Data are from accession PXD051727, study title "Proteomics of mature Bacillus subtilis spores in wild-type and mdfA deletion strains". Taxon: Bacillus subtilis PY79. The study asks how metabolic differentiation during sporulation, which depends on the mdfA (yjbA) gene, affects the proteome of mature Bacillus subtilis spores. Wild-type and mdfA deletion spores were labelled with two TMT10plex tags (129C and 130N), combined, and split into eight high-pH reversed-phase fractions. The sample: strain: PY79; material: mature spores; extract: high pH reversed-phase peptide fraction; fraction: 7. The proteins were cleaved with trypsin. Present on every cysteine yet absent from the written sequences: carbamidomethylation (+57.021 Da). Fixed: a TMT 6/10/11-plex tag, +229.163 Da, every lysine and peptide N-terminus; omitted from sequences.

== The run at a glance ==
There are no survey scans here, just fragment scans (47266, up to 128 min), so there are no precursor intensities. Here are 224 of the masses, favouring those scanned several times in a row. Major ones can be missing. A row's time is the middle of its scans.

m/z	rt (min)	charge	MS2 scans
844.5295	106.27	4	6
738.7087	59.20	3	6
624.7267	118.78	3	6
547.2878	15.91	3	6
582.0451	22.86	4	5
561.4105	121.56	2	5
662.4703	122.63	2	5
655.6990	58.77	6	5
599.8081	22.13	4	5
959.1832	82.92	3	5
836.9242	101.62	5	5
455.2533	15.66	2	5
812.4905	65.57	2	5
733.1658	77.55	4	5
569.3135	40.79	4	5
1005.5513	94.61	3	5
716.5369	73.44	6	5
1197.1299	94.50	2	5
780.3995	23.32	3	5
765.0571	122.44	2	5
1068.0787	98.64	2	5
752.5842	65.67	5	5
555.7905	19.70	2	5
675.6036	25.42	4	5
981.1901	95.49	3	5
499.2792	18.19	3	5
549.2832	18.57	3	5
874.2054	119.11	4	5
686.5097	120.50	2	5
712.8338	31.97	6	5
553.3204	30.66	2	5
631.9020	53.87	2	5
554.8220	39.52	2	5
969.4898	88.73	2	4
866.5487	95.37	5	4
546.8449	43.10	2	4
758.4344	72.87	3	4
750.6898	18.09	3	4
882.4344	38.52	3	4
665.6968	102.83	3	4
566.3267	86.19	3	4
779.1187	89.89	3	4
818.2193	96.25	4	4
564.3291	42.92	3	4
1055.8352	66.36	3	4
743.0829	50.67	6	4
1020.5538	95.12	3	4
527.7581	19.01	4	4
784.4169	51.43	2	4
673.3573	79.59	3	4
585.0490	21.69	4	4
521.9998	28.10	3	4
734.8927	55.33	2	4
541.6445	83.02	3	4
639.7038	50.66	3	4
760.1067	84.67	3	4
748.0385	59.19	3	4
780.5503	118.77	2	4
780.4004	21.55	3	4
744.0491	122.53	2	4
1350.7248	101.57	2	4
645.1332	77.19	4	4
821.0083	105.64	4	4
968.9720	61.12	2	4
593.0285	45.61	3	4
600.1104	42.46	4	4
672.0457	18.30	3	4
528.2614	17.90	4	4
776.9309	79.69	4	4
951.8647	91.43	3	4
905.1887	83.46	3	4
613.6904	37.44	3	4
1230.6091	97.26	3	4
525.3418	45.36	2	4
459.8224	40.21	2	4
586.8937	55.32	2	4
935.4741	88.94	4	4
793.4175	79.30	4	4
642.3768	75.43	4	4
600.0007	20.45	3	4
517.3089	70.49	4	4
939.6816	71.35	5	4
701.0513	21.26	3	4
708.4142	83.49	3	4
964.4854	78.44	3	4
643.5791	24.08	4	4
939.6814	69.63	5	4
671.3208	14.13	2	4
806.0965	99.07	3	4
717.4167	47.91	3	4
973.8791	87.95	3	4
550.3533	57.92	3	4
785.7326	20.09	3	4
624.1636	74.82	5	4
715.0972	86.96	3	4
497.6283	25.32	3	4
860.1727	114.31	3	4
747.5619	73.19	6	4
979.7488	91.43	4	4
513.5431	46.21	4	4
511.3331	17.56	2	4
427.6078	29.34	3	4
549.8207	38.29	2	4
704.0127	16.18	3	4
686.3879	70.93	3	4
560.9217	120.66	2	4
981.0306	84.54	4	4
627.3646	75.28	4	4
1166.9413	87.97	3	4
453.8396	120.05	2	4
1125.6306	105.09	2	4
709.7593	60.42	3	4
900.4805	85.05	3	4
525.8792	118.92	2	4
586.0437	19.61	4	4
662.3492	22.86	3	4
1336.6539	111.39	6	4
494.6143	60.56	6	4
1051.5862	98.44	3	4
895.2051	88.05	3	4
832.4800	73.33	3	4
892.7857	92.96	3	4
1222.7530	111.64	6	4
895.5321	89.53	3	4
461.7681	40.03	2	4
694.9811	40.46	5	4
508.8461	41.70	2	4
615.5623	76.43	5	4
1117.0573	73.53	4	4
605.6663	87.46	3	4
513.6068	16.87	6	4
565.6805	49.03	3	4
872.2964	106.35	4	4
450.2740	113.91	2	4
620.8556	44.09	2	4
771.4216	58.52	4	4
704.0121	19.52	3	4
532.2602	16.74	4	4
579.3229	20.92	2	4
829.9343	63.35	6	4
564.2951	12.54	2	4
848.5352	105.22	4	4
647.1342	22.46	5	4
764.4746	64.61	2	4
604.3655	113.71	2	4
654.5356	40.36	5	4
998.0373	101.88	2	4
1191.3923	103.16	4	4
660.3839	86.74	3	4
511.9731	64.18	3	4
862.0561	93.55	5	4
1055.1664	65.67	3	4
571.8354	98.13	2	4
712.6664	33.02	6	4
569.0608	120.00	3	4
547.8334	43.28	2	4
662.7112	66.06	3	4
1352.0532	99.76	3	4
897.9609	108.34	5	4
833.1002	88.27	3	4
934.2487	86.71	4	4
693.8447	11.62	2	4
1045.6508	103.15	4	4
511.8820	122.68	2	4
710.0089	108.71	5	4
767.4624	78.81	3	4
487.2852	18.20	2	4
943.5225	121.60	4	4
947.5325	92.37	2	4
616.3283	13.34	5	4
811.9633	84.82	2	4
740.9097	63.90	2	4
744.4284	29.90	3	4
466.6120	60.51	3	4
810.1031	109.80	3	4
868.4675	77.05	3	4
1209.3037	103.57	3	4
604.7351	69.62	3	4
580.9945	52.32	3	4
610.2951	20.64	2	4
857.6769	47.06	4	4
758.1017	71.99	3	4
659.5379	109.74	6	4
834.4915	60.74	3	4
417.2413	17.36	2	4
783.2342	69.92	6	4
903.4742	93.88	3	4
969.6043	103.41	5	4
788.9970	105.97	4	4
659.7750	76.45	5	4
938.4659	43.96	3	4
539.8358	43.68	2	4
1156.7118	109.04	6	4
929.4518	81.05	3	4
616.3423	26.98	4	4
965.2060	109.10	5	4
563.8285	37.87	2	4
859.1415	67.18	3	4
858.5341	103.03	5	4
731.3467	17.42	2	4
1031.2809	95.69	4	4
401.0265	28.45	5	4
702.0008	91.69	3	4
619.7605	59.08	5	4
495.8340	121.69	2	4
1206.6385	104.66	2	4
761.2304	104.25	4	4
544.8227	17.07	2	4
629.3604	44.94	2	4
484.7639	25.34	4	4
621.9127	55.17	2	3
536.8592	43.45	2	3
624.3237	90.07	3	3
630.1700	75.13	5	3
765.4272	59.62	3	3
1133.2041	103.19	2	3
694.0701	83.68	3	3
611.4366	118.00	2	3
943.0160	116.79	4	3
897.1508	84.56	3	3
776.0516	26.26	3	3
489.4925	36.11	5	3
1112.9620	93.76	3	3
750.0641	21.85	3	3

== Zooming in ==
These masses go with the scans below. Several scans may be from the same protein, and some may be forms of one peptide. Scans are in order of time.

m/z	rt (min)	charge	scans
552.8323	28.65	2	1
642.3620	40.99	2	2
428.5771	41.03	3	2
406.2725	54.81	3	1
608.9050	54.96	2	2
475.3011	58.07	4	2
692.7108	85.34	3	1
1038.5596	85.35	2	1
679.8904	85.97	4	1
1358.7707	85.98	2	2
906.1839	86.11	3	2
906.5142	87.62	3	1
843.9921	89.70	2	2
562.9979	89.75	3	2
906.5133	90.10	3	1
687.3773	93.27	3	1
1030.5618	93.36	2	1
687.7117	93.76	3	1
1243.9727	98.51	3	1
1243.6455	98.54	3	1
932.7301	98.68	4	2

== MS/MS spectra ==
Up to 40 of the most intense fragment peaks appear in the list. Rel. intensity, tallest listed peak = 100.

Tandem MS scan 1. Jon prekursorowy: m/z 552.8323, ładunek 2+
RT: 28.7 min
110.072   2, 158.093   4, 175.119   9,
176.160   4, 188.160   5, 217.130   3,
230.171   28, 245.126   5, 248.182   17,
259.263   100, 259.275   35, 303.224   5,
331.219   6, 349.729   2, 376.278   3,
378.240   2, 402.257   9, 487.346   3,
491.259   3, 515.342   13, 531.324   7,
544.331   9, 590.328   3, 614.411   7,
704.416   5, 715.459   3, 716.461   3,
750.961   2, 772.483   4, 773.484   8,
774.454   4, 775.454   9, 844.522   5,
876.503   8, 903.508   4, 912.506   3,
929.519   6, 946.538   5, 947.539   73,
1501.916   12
Likeliest peptide: TAIVTGASR
Confidence: near certain
Ions assigned: cleaved tag (230.171) | b3 (515.342) | y1 (175.119) | b2 (402.257) | b4 (614.411) | b1 (331.219) | y2-NH3 (245.126) | a1 (303.224) | y8 (774.454) | b6 (772.483) | y1-NH3 (158.093) | a3 (487.346) | b5 (715.459) | y6 (590.328) | y5 (491.259)

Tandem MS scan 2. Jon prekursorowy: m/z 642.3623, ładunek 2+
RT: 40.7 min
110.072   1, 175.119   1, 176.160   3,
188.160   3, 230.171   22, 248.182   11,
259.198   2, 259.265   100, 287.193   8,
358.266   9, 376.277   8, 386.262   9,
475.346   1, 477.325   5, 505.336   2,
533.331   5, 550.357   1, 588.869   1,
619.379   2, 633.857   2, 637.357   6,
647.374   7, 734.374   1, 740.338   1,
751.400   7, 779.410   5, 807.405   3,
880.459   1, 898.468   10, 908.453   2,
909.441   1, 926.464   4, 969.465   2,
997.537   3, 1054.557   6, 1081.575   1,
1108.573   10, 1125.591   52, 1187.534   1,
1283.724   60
Likeliest peptide: GVFNCTK
Confidence: near certain
Ions assigned: parent (1283.724) | cleaved tag (230.171) | y5 (898.468) | b2 (386.262) | a2 (358.266) | b1 (287.193) | y1 (376.277) | y4 (751.400) | b4 (647.374) | y3 (637.357) | b3 (533.331) | a5 (779.410) | y2 (477.325) | b5 (807.405) | y6 (997.537) | b6 (908.453) | a3 (505.336) | a1 (259.198) | parent-NH3++ (633.857) | a4 (619.379) | y4-NH3 (734.374) | y5-H2O (880.459)

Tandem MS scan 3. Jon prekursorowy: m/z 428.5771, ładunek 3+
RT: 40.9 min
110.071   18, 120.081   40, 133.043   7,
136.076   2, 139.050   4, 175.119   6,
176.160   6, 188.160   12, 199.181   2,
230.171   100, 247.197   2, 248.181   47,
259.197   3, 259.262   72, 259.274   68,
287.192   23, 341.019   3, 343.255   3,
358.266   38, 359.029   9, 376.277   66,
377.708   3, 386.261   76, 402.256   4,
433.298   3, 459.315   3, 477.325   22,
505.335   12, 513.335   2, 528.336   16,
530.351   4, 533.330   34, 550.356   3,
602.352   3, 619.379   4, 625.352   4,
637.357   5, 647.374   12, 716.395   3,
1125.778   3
The same neutral mass as scan 2, at another charge and at about the same time. The peaks in common include scan 2's b1, b2, b3, b4, y1, y2 and y3.
Likeliest peptide: GVFNCTK
Confidence: near certain
Ions assigned: cleaved tag (230.171) | b2 (386.261) | y1 (376.277) | imm F (120.081) | a2 (358.266) | b3 (533.330) | b1 (287.192) | y2 (477.325) | b4 (647.374) | a3 (505.335) | imm C(cam) (133.043) | y3 (637.357) | a4 (619.379) | a1 (259.197) | y2-H2O (459.315)

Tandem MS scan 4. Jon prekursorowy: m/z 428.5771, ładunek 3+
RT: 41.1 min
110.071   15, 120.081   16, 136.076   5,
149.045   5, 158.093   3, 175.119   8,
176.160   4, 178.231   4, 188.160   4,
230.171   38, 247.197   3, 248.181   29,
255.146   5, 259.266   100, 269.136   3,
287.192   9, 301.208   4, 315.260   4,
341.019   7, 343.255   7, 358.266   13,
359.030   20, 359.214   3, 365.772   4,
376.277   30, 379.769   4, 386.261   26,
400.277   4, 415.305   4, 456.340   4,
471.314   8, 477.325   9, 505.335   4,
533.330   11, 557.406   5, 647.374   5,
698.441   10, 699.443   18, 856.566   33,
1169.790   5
The same precursor as scan 3 and at about the same time. Recurring here: that scan's b1, b2, b3, b4, y1 and y2.
Likeliest peptide: GVFNCTK
Confidence: near certain
Ions assigned: cleaved tag (230.171) | y1 (376.277) | b2 (386.261) | imm F (120.081) | a2 (358.266) | b3 (533.330) | y2 (477.325) | b1 (287.192) | b4 (647.374) | a3 (505.335)

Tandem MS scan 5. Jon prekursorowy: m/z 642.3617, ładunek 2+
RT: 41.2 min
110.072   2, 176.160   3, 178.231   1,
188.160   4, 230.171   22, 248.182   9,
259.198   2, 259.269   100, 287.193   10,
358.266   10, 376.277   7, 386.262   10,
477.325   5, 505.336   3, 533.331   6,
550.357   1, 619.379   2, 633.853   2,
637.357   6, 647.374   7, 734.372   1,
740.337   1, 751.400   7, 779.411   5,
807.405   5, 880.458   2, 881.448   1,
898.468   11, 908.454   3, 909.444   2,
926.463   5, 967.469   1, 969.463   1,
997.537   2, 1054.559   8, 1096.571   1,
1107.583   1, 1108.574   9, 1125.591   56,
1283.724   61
Same neutral mass as scan 3, in a different charge state and at about the same time. Recurring here: that scan's b1, b2, b3, b4, y1, y2 and y3.
Likeliest peptide: GVFNCTK
Confidence: near certain
Ions assigned: parent (1283.724) | cleaved tag (230.171) | y5 (898.468) | a2 (358.266) | b2 (386.262) | b1 (287.193) | b4 (647.374) | y4 (751.400) | y1 (376.277) | y3 (637.357) | b3 (533.331) | a5 (779.411) | y2 (477.325) | b5 (807.405) | a3 (505.336) | b6 (908.454) | y5-H2O (880.458) | parent-NH3++ (633.853) | y6 (997.537) | a1 (259.198) | a4 (619.379) | y4-NH3 (734.372) | y5-NH3 (881.448)

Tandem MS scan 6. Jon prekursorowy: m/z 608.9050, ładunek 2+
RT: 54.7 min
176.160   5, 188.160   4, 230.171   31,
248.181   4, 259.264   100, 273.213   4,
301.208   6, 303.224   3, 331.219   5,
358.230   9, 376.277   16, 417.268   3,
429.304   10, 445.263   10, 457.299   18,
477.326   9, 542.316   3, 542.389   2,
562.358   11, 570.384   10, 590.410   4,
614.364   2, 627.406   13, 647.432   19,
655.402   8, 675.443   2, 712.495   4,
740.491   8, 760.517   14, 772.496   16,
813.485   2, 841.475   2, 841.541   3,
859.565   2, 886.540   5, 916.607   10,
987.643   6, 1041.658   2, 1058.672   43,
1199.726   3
Likeliest peptide: AGVIGLTK
Confidence: near certain
Ions assigned: cleaved tag (230.171) | y4 (647.432) | b3 (457.299) | y1 (376.277) | y5 (760.517) | b5 (627.406) | y7 (916.607) | a3 (429.304) | b4 (570.384) | b2 (358.230) | y2 (477.326) | b6 (740.491) | b1 (301.208) | a1 (273.213) | y3 (590.410) | a6 (712.495) | b7 (841.541) | a4 (542.389)

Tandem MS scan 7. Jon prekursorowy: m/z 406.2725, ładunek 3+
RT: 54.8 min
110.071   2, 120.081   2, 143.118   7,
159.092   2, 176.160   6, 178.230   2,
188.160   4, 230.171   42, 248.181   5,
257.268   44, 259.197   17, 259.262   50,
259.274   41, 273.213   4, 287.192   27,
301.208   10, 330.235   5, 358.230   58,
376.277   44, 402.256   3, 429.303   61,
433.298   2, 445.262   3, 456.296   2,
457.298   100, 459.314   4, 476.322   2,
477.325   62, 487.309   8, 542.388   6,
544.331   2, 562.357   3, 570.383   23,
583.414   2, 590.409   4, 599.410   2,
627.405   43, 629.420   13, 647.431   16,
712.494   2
The same neutral mass as scan 6, in a different charge state and at about the same time. Shared peaks include that scan's b2, b3, b4, b5, y1, y2, y3 and y4.
Likeliest peptide: AGVIGLTK
Confidence: near certain
Ions assigned: b3 (457.298) | y2 (477.325) | a3 (429.303) | b2 (358.230) | y1 (376.277) | b5 (627.405) | cleaved tag (230.171) | y3-NH3++ (287.192) | b4 (570.383) | y4 (647.431) | y4-H2O (629.420) | b1 (301.208) | a4 (542.388) | a2 (330.235) | y3 (590.409) | a1 (273.213) | y2-H2O (459.314) | a5 (599.410)

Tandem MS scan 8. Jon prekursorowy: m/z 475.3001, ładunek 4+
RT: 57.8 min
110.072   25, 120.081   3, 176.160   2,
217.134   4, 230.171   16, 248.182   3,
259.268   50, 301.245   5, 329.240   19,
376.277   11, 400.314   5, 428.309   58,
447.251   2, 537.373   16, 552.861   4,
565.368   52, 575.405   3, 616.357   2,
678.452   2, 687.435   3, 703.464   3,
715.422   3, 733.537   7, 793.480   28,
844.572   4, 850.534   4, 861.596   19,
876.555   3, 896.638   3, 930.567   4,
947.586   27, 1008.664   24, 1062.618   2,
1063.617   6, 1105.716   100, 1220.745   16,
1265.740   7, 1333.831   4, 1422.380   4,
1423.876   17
Likeliest peptide: VVHIDPFQKK
Confidence: near certain
Ions assigned: y5 (1105.716) | b2 (428.309) | b3 (565.368) | b5 (793.480) | imm H (110.072) | y4 (1008.664) | b1 (329.240) | y3 (861.596) | a3 (537.373) | cleaved tag (230.171) | y6 (1220.745) | y1 (376.277) | y2 (733.537) | a1 (301.245) | a2 (400.314) | y3-NH3 (844.572) | y7 (1333.831) | imm F (120.081) | b4 (678.452)

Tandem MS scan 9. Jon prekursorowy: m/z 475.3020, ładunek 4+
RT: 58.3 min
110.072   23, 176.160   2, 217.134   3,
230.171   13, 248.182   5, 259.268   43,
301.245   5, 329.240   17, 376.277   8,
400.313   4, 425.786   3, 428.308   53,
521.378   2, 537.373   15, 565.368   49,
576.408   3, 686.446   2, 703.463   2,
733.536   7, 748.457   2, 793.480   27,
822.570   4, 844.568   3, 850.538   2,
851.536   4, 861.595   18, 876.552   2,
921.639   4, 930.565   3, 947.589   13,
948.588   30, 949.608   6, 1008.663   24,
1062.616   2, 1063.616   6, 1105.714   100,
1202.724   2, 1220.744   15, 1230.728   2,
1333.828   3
The same precursor as scan 8. Shared peaks include that scan's b5, y1, y2, y3, y4, y5, y6 and y7.
Likeliest peptide: VVHIDPFQKK
Confidence: near certain
Ions assigned: y5 (1105.714) | b2 (428.308) | b3 (565.368) | b5 (793.480) | y4 (1008.663) | imm H (110.072) | y3 (861.595) | b1 (329.240) | y6 (1220.744) | a3 (537.373) | cleaved tag (230.171) | y1 (376.277) | y2 (733.536) | a1 (301.245) | a2 (400.313) | y7 (1333.828) | y3-NH3 (844.568) | y6-H2O (1202.724)

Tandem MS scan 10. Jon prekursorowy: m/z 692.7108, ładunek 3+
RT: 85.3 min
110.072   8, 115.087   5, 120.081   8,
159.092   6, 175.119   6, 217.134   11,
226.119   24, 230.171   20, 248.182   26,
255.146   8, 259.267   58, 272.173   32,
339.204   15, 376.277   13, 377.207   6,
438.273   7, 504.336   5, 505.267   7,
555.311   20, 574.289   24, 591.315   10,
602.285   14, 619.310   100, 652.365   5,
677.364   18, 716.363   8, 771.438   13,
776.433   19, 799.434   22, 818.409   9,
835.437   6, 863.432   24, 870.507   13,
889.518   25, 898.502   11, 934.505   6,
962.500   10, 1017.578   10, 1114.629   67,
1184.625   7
Likeliest peptide: M(+15.99)QNPFVPQLVYIEPR
Confidence: near certain
Ions assigned: b3 (619.310) | y9 (1114.629) | y2 (272.173) | y7 (889.518) | int. PQ (226.119) | b5 (863.432) | b5-CH4SO (799.434) | cleaved tag (230.171) | b3-CH4SO (555.311) | y6 (776.433) | y5 (677.364) | int. PQL (339.204) | b3-NH3 (602.285) | b6-CH4SO (898.502) | a3 (591.315) | b6 (962.500) | y8 (1017.578) | b4 (716.363) | y2-NH3 (255.146) | imm F (120.081) | b2 (505.267) | int. VPQL (438.273) | a5 (835.437) | a6 (934.505) | y1 (175.119) | b1 (377.207) | b4-CH4SO (652.365)

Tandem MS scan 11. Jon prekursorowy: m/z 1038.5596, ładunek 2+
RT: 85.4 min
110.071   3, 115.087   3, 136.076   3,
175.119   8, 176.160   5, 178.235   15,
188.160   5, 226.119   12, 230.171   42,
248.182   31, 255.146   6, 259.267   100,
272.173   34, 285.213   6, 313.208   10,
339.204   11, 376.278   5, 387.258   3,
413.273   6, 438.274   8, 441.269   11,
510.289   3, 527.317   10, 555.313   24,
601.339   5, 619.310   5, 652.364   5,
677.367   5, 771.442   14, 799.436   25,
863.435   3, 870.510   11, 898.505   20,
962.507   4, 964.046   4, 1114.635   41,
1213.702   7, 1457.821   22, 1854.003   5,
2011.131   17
Same neutral mass as scan 10, in a different charge state and at about the same time. Recurring here: that scan's b3, b5, b6, y1, y2, y5 and y9.
Likeliest peptide: M(+15.99)QNPFVPQLVYIEPR
Confidence: very likely
Ions assigned: cleaved tag (230.171) | y9 (1114.635) | y2 (272.173) | b5-CH4SO (799.436) | b3-CH4SO (555.313) | y12 (1457.821) | b6-CH4SO (898.505) | b2-CH4SO (441.269) | int. PQL (339.204) | int. VPQL (438.274) | y1 (175.119) | y10 (1213.702) | y2-NH3 (255.146) | y5 (677.367) | int. PQLVY (601.339) | b3 (619.310) | b4-CH4SO (652.364) | b6 (962.507) | imm Y (136.076) | b5 (863.435)

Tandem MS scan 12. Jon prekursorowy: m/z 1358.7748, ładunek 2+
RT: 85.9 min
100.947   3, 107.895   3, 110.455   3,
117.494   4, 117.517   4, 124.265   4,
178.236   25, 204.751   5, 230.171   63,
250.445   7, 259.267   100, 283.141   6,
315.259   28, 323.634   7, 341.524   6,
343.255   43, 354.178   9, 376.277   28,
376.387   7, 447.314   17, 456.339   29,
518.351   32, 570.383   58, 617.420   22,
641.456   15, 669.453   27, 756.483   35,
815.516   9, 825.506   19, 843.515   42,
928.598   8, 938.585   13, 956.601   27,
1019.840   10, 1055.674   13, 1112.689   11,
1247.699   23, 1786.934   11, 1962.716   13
Likeliest peptide: IINVSSIVGVSGNPGQANYVAAK
Confidence: near certain
Ions assigned: cleaved tag (230.171) | b3 (570.383) | b1 (343.255) | b6 (843.515) | b5 (756.483) | y3 (518.351) | b2 (456.339) | y1 (376.277) | a1 (315.259) | b7 (956.601) | b4 (669.453) | y10 (1247.699) | y4 (617.420) | b6-H2O (825.506) | y2 (447.314) | a4 (641.456) | b7-H2O (938.585) | b8 (1055.674) | b9 (1112.689) | int. PGQA (354.178) | a6 (815.516) | int. PGQ (283.141)

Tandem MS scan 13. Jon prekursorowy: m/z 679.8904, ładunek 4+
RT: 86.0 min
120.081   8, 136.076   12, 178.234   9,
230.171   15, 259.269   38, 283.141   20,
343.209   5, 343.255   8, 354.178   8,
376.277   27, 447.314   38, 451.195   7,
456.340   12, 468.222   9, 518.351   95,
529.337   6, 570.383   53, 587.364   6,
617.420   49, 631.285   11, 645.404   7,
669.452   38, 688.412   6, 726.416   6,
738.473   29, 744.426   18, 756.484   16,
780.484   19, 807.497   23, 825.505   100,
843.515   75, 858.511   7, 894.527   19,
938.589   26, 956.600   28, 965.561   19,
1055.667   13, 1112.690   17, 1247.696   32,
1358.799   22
The same neutral mass as scan 12, in a different charge state and at about the same time. The peaks in common include that scan's b7, b8, b9, y1, y2, y3, y4 and y10.
Likeliest peptide: IINVSSIVGVSGNPGQANYVAAK
Confidence: near certain
Ions assigned: b6-H2O (825.505) | y3 (518.351) | b6 (843.515) | b3 (570.383) | y4 (617.420) | y2 (447.314) | b4 (669.452) | y10 (1247.696) | b5-H2O (738.473) | b7 (956.600) | y1 (376.277) | b7-H2O (938.589) | int. PGQ (283.141) | y6 (894.527) | y5 (780.484) | y7 (965.561) | b9 (1112.690) | b5 (756.484) | cleaved tag (230.171) | b8 (1055.667) | b2 (456.340) | imm Y (136.076) | int. PGQANY (631.285) | int. PGQAN (468.222) | b1 (343.255) | int. PGQA (354.178)

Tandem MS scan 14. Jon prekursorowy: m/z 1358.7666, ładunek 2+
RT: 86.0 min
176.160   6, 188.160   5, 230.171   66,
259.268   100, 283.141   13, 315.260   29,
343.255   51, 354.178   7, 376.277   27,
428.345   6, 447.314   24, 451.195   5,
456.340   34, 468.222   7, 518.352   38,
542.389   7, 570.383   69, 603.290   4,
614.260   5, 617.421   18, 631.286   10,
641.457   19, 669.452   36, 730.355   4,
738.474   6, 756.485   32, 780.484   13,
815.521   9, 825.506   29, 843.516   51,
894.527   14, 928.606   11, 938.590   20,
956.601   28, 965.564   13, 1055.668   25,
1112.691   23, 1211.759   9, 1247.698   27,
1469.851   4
Same neutral mass as scan 13, in a different charge state and at about the same time. Recurring here: that scan's y1, y2, y3, y4, y5, y6, y7 and y10.
Likeliest peptide: IINVSSIVGVSGNPGQANYVAAK
Confidence: near certain
Ions assigned: b3 (570.383) | cleaved tag (230.171) | b1 (343.255) | b6 (843.516) | y3 (518.352) | b4 (669.452) | b2 (456.340) | b5 (756.485) | b6-H2O (825.506) | a1 (315.260) | b7 (956.601) | y1 (376.277) | y10 (1247.698) | b8 (1055.668) | y2 (447.314) | b9 (1112.691) | b7-H2O (938.590) | a4 (641.457) | y4 (617.421) | y6 (894.527) | y7 (965.564) | y5 (780.484) | int. PGQ (283.141) | a7 (928.606) | int. PGQANY (631.286) | b10 (1211.759) | a6 (815.521) | int. PGQA (354.178) | a3 (542.389) | int. PGQAN (468.222) | a2 (428.345) | b5-H2O (738.474) | b13 (1469.851)

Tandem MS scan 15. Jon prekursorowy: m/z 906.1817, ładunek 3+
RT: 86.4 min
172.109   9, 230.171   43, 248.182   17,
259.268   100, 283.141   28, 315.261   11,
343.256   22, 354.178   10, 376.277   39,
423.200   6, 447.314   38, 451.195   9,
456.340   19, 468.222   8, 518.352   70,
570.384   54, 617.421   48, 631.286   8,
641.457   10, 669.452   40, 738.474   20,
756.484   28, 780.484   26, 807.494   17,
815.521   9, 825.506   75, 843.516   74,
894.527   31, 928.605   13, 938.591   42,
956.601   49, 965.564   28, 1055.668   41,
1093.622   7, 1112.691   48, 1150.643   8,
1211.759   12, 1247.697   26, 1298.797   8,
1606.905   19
The same neutral mass as scan 14, at another charge and at about the same time. Shared peaks include that scan's y1, y2, y3, y4, y5, y6, y7 and y10.
Likeliest peptide: IINVSSIVGVSGNPGQANYVAAK
Confidence: near certain
Ions assigned: b6-H2O (825.506) | b6 (843.516) | y3 (518.352) | b3 (570.384) | b7 (956.601) | b9 (1112.691) | y4 (617.421) | cleaved tag (230.171) | b7-H2O (938.591) | b8 (1055.668) | b4 (669.452) | y1 (376.277) | y2 (447.314) | y6 (894.527) | b5 (756.484) | int. PGQ (283.141) | y7 (965.564) | y10 (1247.697) | y5 (780.484) | b1 (343.256) | b5-H2O (738.474) | b15-NH3 (1606.905) | b2 (456.340) | a7 (928.605) | b10 (1211.759) | a1 (315.261) | a4 (641.457) | int. PGQA (354.178) | a6 (815.521) | int. PGQANY (631.286) | b11 (1298.797) | int. PGQAN (468.222) | y9 (1150.643) | y8 (1093.622)

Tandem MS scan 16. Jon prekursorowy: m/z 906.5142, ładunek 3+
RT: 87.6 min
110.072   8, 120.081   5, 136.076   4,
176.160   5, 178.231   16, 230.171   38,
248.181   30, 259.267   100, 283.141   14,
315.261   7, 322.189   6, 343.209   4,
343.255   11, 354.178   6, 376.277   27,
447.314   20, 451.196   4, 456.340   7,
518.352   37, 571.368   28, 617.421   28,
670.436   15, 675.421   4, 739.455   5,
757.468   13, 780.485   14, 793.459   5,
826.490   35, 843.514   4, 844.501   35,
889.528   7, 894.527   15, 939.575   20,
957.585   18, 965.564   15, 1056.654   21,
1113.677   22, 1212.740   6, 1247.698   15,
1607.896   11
Compared with scan 12, the neutral mass is about 0.99 Da heavier. Recurring here: scan 12's b1, b2, y1, y2, y3, y4 and y10. Moved by the same mass: that scan's b3 to 571.368, b4 to 670.436, b5 to 757.468, b6 to 844.501, b7 to 957.585.
Likeliest peptide: IIN(+0.98)VSSIVGVSGNPGQANYVAAK
Confidence: near certain
Ions assigned: cleaved tag (230.171) | y3 (518.352) | b6-H2O (826.490) | b6 (844.501) | y4 (617.421) | b3 (571.368) | y1 (376.277) | b9 (1113.677) | b8 (1056.654) | y2 (447.314) | b7-H2O (939.575) | b7 (957.585) | y7 (965.564) | y10 (1247.698) | b4 (670.436) | y6 (894.527) | int. PGQ (283.141) | y5 (780.485) | b5 (757.468) | b15-NH3 (1607.896) | b1 (343.255) | b2 (456.340) | a1 (315.261) | b10 (1212.740) | int. PGQA (354.178) | b5-H2O (739.455) | imm Y (136.076)

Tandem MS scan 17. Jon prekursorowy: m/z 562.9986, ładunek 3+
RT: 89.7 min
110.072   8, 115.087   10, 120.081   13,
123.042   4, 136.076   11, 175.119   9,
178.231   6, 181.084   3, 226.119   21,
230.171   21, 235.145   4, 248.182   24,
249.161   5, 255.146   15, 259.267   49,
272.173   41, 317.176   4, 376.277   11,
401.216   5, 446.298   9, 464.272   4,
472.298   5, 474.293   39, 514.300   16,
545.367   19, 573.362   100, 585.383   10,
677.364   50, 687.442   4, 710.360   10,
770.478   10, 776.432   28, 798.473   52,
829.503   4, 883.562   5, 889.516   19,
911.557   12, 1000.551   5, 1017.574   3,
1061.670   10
Against scan 11, this peptide measures about 389.13 Da lighter. Recurring here: that scan's y1, y2 and y5. Moved by the same mass: that scan's b5 to 474.293 (b2 here).
Likeliest peptide: PFVPQLVYIEPR
Confidence: near certain
Ions assigned: b3 (573.362) | b5 (798.473) | y5 (677.364) | y2 (272.173) | b2 (474.293) | y6 (776.432) | cleaved tag (230.171) | int. PQ (226.119) | y7 (889.516) | a3 (545.367) | y4 (514.300) | y2-NH3 (255.146) | imm F (120.081) | b6 (911.557) | imm Y (136.076) | a5 (770.478) | y1 (175.119) | a2 (446.298) | y3 (401.216) | y8-NH3 (1000.551) | a6 (883.562) | y8 (1017.574)

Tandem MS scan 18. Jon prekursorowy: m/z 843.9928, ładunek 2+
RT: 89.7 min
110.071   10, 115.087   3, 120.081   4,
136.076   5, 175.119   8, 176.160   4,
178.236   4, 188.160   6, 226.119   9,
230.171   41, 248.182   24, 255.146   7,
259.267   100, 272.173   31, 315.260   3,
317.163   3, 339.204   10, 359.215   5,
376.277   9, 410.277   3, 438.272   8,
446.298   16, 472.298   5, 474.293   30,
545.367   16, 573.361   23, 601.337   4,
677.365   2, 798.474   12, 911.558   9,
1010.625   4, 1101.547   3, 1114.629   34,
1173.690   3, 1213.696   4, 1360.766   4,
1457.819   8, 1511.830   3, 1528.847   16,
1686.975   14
The same neutral mass as scan 17, at another charge and at about the same time. The peaks in common include that scan's b2, b3, b5, b6, y1, y2 and y5.
Likeliest peptide: PFVPQLVYIEPR
Confidence: near certain
Ions assigned: cleaved tag (230.171) | y9 (1114.629) | y2 (272.173) | b2 (474.293) | b3 (573.361) | a2 (446.298) | a3 (545.367) | parent (1686.975) | b5 (798.474) | int. PQL (339.204) | int. PQ (226.119) | b6 (911.558) | int. VPQL (438.272) | y1 (175.119) | y2-NH3 (255.146) | imm Y (136.076) | b7 (1010.625) | int. PQLVY (601.337) | imm F (120.081) | y10 (1213.696) | y11 (1360.766) | b8 (1173.690) | y5 (677.365)

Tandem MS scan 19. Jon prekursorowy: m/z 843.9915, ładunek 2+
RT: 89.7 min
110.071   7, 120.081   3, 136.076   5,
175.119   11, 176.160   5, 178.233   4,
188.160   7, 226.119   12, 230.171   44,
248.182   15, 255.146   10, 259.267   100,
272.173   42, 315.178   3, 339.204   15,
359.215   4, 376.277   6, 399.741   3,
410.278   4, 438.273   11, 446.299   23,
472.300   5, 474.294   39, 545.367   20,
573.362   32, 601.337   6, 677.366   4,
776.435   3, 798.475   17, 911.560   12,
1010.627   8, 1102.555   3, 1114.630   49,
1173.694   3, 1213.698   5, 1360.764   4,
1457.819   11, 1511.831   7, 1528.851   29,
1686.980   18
Same precursor as scan 18 and at about the same time. Shared peaks include scan 18's b7, b8, y1, y2, y5, y9, y10 and y11.
Likeliest peptide: PFVPQLVYIEPR
Confidence: near certain
Ions assigned: y9 (1114.630) | cleaved tag (230.171) | y2 (272.173) | b2 (474.294) | b3 (573.362) | a2 (446.299) | a3 (545.367) | parent (1686.980) | b5 (798.475) | int. PQL (339.204) | b6 (911.560) | int. PQ (226.119) | y1 (175.119) | int. VPQL (438.273) | y2-NH3 (255.146) | b7 (1010.627) | int. PQLVY (601.337) | y10 (1213.698) | imm Y (136.076) | y11 (1360.764) | y5 (677.366) | b8 (1173.694) | imm F (120.081) | y6 (776.435)

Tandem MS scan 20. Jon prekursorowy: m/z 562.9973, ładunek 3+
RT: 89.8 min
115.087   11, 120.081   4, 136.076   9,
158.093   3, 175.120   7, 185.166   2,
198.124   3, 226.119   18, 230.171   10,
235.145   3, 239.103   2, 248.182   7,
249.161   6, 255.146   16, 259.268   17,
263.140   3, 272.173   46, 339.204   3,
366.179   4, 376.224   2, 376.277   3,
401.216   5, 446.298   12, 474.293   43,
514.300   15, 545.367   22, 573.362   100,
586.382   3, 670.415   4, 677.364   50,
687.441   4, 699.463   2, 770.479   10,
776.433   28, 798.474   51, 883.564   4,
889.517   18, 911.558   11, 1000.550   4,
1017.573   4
The same neutral mass as scan 18, in a different charge state and at about the same time. The peaks in common include that scan's b2, b3, b5, b6, y1, y2 and y5.
Likeliest peptide: PFVPQLVYIEPR
Confidence: near certain
Ions assigned: b3 (573.362) | b5 (798.474) | y5 (677.364) | y2 (272.173) | b2 (474.293) | y6 (776.433) | a3 (545.367) | int. PQ (226.119) | y7 (889.517) | y2-NH3 (255.146) | y4 (514.300) | a2 (446.298) | b6 (911.558) | cleaved tag (230.171) | a5 (770.479) | imm Y (136.076) | y1 (175.120) | y3 (401.216) | y8-NH3 (1000.550) | b4 (670.415) | a6 (883.564) | y8 (1017.573) | imm F (120.081) | int. PQ-CO (198.124) | int. VY-CO (235.145) | int. PQL (339.204) | int. VY (263.140) | y1-NH3 (158.093) | int. LVY (376.224)

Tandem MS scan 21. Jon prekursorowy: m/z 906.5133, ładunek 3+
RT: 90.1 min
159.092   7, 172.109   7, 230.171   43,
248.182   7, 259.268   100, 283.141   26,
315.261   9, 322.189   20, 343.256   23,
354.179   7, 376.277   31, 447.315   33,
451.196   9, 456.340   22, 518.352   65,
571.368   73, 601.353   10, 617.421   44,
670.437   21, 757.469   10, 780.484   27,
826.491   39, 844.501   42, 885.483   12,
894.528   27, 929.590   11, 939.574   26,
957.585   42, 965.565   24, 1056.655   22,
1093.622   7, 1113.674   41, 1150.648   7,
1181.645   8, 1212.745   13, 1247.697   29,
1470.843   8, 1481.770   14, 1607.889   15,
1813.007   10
The same precursor as scan 16, but 2 min later. Recurring here: scan 16's y1, y2, y3, y4, y5, y6, y7 and y10.
Likeliest peptide: IIN(+0.98)VSSIVGVSGNPGQANYVAAK
Confidence: near certain
Ions assigned: b3 (571.368) | y3 (518.352) | y4 (617.421) | cleaved tag (230.171) | b6 (844.501) | b7 (957.585) | b9 (1113.674) | b6-H2O (826.491) | y2 (447.315) | y1 (376.277) | y10 (1247.697) | y5 (780.484) | y6 (894.528) | b7-H2O (939.574) | int. PGQ (283.141) | y7 (965.565) | b1 (343.256) | b8 (1056.655) | b2 (456.340) | b4 (670.437) | b15-NH3 (1607.889) | b10 (1212.745) | a7 (929.590) | b5 (757.469) | a1 (315.261) | b13 (1470.843) | y8 (1093.622) | int. PGQA (354.179) | y9 (1150.648)

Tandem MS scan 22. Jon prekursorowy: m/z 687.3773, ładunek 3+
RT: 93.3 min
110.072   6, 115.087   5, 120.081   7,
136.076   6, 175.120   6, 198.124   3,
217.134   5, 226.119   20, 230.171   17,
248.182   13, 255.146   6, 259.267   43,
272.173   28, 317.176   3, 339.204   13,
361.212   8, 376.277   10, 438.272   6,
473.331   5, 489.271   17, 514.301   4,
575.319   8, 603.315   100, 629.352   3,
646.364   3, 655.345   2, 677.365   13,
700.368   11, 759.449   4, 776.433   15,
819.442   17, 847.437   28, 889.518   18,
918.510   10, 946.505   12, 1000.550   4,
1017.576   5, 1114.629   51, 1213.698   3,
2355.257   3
Against scan 11, this peptide measures about 15.99 Da lighter. The peaks in common include scan 11's y1, y2, y5, y9 and y10. Moved by the same mass: that scan's b3 to 603.315, b5 to 847.437, b6 to 946.505.
Likeliest peptide: MQNPFVPQLVYIEPR
Confidence: near certain
Ions assigned: b3 (603.315) | y9 (1114.629) | b5 (847.437) | y2 (272.173) | int. PQ (226.119) | y7 (889.518) | cleaved tag (230.171) | b2 (489.271) | a5 (819.442) | y6 (776.433) | y5 (677.365) | int. PQL (339.204) | b6 (946.505) | b4 (700.368) | a6 (918.510) | a3 (575.319) | b1 (361.212) | imm F (120.081) | y2-NH3 (255.146) | y1 (175.120) | int. VPQL (438.272) | imm Y (136.076) | y8 (1017.576) | y8-NH3 (1000.550) | y4 (514.301) | int. PQ-CO (198.124) | y10 (1213.698)

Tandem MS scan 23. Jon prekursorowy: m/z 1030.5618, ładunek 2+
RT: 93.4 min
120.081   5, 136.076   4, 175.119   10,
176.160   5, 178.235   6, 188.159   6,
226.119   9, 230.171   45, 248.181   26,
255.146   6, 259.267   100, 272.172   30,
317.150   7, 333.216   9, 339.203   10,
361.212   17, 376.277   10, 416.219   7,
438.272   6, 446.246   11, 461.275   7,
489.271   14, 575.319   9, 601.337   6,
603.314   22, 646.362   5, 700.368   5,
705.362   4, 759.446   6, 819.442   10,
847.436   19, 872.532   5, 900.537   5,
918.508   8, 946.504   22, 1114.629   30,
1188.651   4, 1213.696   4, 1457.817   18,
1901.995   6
Same neutral mass as scan 22, at another charge and at about the same time. Recurring here: scan 22's b3, b4, b5, b6, y1, y2, y9 and y10.
Likeliest peptide: MQNPFVPQLVYIEPR
Confidence: near certain
Ions assigned: cleaved tag (230.171) | y2 (272.172) | y9 (1114.629) | b3 (603.314) | b6 (946.504) | b5 (847.436) | y12 (1457.817) | b1 (361.212) | b2 (489.271) | y1 (175.119) | int. PQL (339.203) | a5 (819.442) | int. PQ (226.119) | a3 (575.319) | a1 (333.216) | a6 (918.508) | a2 (461.275) | int. VPQL (438.272) | int. PQLVY (601.337) | y2-NH3 (255.146) | b4 (700.368) | imm F (120.081) | imm Y (136.076) | y10 (1213.696)

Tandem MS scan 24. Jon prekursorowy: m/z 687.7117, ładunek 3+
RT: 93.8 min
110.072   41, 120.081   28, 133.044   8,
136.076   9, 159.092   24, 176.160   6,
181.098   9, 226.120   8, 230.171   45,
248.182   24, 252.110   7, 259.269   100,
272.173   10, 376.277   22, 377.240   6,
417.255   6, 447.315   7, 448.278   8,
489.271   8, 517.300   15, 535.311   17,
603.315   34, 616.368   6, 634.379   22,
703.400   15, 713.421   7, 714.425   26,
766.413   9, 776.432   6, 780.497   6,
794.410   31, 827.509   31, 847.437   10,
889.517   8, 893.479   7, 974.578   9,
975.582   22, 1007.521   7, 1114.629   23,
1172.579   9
Likeliest peptide: MQNPFVPQLVYIEPR via the M+1 peak
Confidence: near certain
Ions assigned: cleaved tag (230.171) | b3 (603.315) | imm F (120.081) | y9 (1114.629) | b5 (847.437) | y2 (272.173) | imm Y (136.076) | y7 (889.517) | b2 (489.271) | y6 (776.432)

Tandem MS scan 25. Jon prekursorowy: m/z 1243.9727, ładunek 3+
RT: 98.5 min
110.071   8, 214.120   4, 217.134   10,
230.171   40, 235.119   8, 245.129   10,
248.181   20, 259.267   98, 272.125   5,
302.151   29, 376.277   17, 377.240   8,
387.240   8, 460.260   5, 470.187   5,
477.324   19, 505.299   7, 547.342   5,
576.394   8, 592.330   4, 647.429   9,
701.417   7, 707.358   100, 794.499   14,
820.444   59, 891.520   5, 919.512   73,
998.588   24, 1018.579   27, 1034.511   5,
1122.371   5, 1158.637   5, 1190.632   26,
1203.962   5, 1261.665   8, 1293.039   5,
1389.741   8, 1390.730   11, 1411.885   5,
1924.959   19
Likeliest peptide: FQSDIVVGDAQPFGIPSAYGGPHCGFFAVTK via the M+2 peak
Confidence: near certain
Ions assigned: b4 (707.358) | b6 (919.512) | b5 (820.444) | cleaved tag (230.171) | int. PFG (302.151) | b7 (1018.579) | b9 (1190.632) | y7 (998.588) | y2 (477.324) | y16 (1924.959) | y1 (376.277) | y5 (794.499) | int. PF (245.129) | int. PF-CO (217.134) | y4 (647.429) | int. PH (235.119) | y3 (576.394) | b10 (1261.665) | b1 (377.240) | imm H (110.071) | b2 (505.299) | a6 (891.520) | int. VGD (272.125) | b3 (592.330)

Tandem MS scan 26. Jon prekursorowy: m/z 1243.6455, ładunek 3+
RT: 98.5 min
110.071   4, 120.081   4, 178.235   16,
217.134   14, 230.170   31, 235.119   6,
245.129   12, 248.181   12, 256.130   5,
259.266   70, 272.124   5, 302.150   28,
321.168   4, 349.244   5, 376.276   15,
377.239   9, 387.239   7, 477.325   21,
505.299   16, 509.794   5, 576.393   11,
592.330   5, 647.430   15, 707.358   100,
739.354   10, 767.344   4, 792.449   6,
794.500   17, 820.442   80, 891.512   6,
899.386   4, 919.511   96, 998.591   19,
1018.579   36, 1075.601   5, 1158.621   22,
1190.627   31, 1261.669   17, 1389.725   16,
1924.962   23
Likeliest peptide: FQSDIVVGDAQPFGIPSAYGGPHCGFFAVTK via the M+1 peak
Confidence: near certain
Ions assigned: b4 (707.358) | b6 (919.511) | b5 (820.442) | b7 (1018.579) | cleaved tag (230.170) | b9 (1190.627) | int. PFG (302.150) | y16 (1924.962) | y8 (1158.621) | y2 (477.325) | y7 (998.591) | y5 (794.500) | b10 (1261.669) | b11 (1389.725) | b2 (505.299) | y1 (376.276) | y4 (647.430) | int. PF-CO (217.134) | int. PF (245.129) | y3 (576.393) | b1 (377.239) | int. PH (235.119) | a6 (891.512) | a5 (792.449) | a1 (349.244) | int. VGD (272.124) | b3 (592.330) | b8 (1075.601) | int. PSA (256.130) | imm F (120.081) | imm H (110.071)

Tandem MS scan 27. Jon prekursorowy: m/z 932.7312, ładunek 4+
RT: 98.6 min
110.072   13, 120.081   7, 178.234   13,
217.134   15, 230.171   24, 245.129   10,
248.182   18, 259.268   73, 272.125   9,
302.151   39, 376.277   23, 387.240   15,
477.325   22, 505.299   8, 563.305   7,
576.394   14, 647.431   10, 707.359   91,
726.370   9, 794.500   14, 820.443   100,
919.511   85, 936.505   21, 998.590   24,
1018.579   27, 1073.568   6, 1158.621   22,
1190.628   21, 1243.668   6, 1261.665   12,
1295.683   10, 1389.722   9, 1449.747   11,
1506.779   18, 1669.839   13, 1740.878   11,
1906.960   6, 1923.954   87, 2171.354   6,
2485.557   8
Likeliest peptide: FQSDIVVGDAQPFGIPSAYGGPHCGFFAVTK
Confidence: near certain
Ions assigned: b5 (820.443) | b4 (707.359) | b6 (919.511) | int. PFG (302.151) | b7 (1018.579) | cleaved tag (230.171) | y7 (998.590) | y1 (376.277) | y2 (477.325) | y8 (1158.621) | b9 (1190.628) | y12 (1506.779) | int. PF-CO (217.134) | y3 (576.394) | y5 (794.500) | imm H (110.072) | y13 (1669.839) | b10 (1261.665) | y11 (1449.747) | y14 (1740.878) | y4 (647.431) | y9 (1295.683) | int. PF (245.129) | b11 (1389.722) | int. VGD (272.125) | b2 (505.299) | imm F (120.081) | y16-H2O (1906.960)
Probable second peptide in the scan: AFDYPLHLGITESGTLFAGTVK, charge 3, m/z 932.51; its peaks: b3 (563.305) | b4 (726.370) | b6 (936.505) | b7 (1073.568) | b9 (1243.668)

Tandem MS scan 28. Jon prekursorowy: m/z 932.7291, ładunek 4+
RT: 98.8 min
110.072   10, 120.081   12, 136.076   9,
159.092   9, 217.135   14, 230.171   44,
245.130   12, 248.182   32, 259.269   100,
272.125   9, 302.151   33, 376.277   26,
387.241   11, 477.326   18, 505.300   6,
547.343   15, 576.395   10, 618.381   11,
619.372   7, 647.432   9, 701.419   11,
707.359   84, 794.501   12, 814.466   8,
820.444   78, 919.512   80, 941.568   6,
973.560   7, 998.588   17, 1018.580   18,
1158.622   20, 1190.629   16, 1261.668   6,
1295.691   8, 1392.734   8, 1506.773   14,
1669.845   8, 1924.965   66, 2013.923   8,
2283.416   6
The same precursor as scan 27 and at about the same time. The peaks in common include scan 27's y3, y4, y5, y7, y8, y9, y12 and y13.
Likeliest peptide: FQSDIVVGDAQPFGIPSAYGGPHCGFFAVTK
Confidence: near certain
Ions assigned: b4 (707.359) | b6 (919.512) | b5 (820.444) | y16 (1924.965) | cleaved tag (230.171) | int. PFG (302.151) | y1 (376.277) | y8 (1158.622) | y2 (477.326) | b7 (1018.580) | y7 (998.588) | b9 (1190.629) | int. PF-CO (217.135) | y12 (1506.773) | int. PF (245.130) | y5 (794.501) | imm F (120.081) | y3 (576.395) | imm H (110.072) | y4 (647.432) | imm Y (136.076) | int. VGD (272.125) | y13 (1669.845) | y9 (1295.691) | y10 (1392.734) | b2 (505.300) | b10 (1261.668) | y6 (941.568)

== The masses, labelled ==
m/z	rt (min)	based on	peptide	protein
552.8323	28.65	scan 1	TAIVTGASR	fabG
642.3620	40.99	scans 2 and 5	GVFNCTK	fabG
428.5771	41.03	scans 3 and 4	GVFNCTK	fabG
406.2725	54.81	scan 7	AGVIGLTK	fabG
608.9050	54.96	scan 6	AGVIGLTK	fabG
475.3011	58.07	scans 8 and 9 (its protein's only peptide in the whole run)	VVHIDPFQKK	yvrE (rests on one peptide)
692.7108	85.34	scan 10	M(+15.99)QNPFVPQLVYIEPR	splB
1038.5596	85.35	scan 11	M(+15.99)QNPFVPQLVYIEPR	splB
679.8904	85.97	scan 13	IINVSSIVGVSGNPGQANYVAAK	fabG
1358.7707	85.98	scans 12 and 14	IINVSSIVGVSGNPGQANYVAAK	fabG
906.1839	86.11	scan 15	IINVSSIVGVSGNPGQANYVAAK	fabG
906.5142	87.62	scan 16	IIN(+0.98)VSSIVGVSGNPGQANYVAAK	fabG
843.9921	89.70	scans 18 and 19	PFVPQLVYIEPR	splB
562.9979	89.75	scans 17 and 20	PFVPQLVYIEPR	splB
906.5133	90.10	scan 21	IIN(+0.98)VSSIVGVSGNPGQANYVAAK	fabG
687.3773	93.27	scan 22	MQNPFVPQLVYIEPR	splB
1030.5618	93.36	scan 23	MQNPFVPQLVYIEPR	splB
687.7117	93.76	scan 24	MQNPFVPQLVYIEPR via the M+1 peak	splB
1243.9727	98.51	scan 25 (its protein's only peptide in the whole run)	FQSDIVVGDAQPFGIPSAYGGPHCGFFAVTK via the M+2 peak	gcvPA (rests on one peptide)
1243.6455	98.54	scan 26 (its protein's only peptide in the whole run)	FQSDIVVGDAQPFGIPSAYGGPHCGFFAVTK via the M+1 peak	gcvPA (rests on one peptide)
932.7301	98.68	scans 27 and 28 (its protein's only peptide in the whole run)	FQSDIVVGDAQPFGIPSAYGGPHCGFFAVTK	gcvPA (rests on one peptide)

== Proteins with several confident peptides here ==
- Scans 1, 2, 3, 4, 5, 6, 7, 12, 13, 14, 15, 16 and 21: 4 peptides of 3-oxoacyl-[acyl-carrier-protein] reductase FabG (fabG, P51831). These scans cover residues 6-14, 116-122 and 136-166 of its 246 residues.
- Scans 10, 11, 17, 18, 19, 20, 22, 23 and 24: 2 peptides of Spore photoproduct lyase (splB, P37956). These scans cover residues 1-15 of its 342 residues.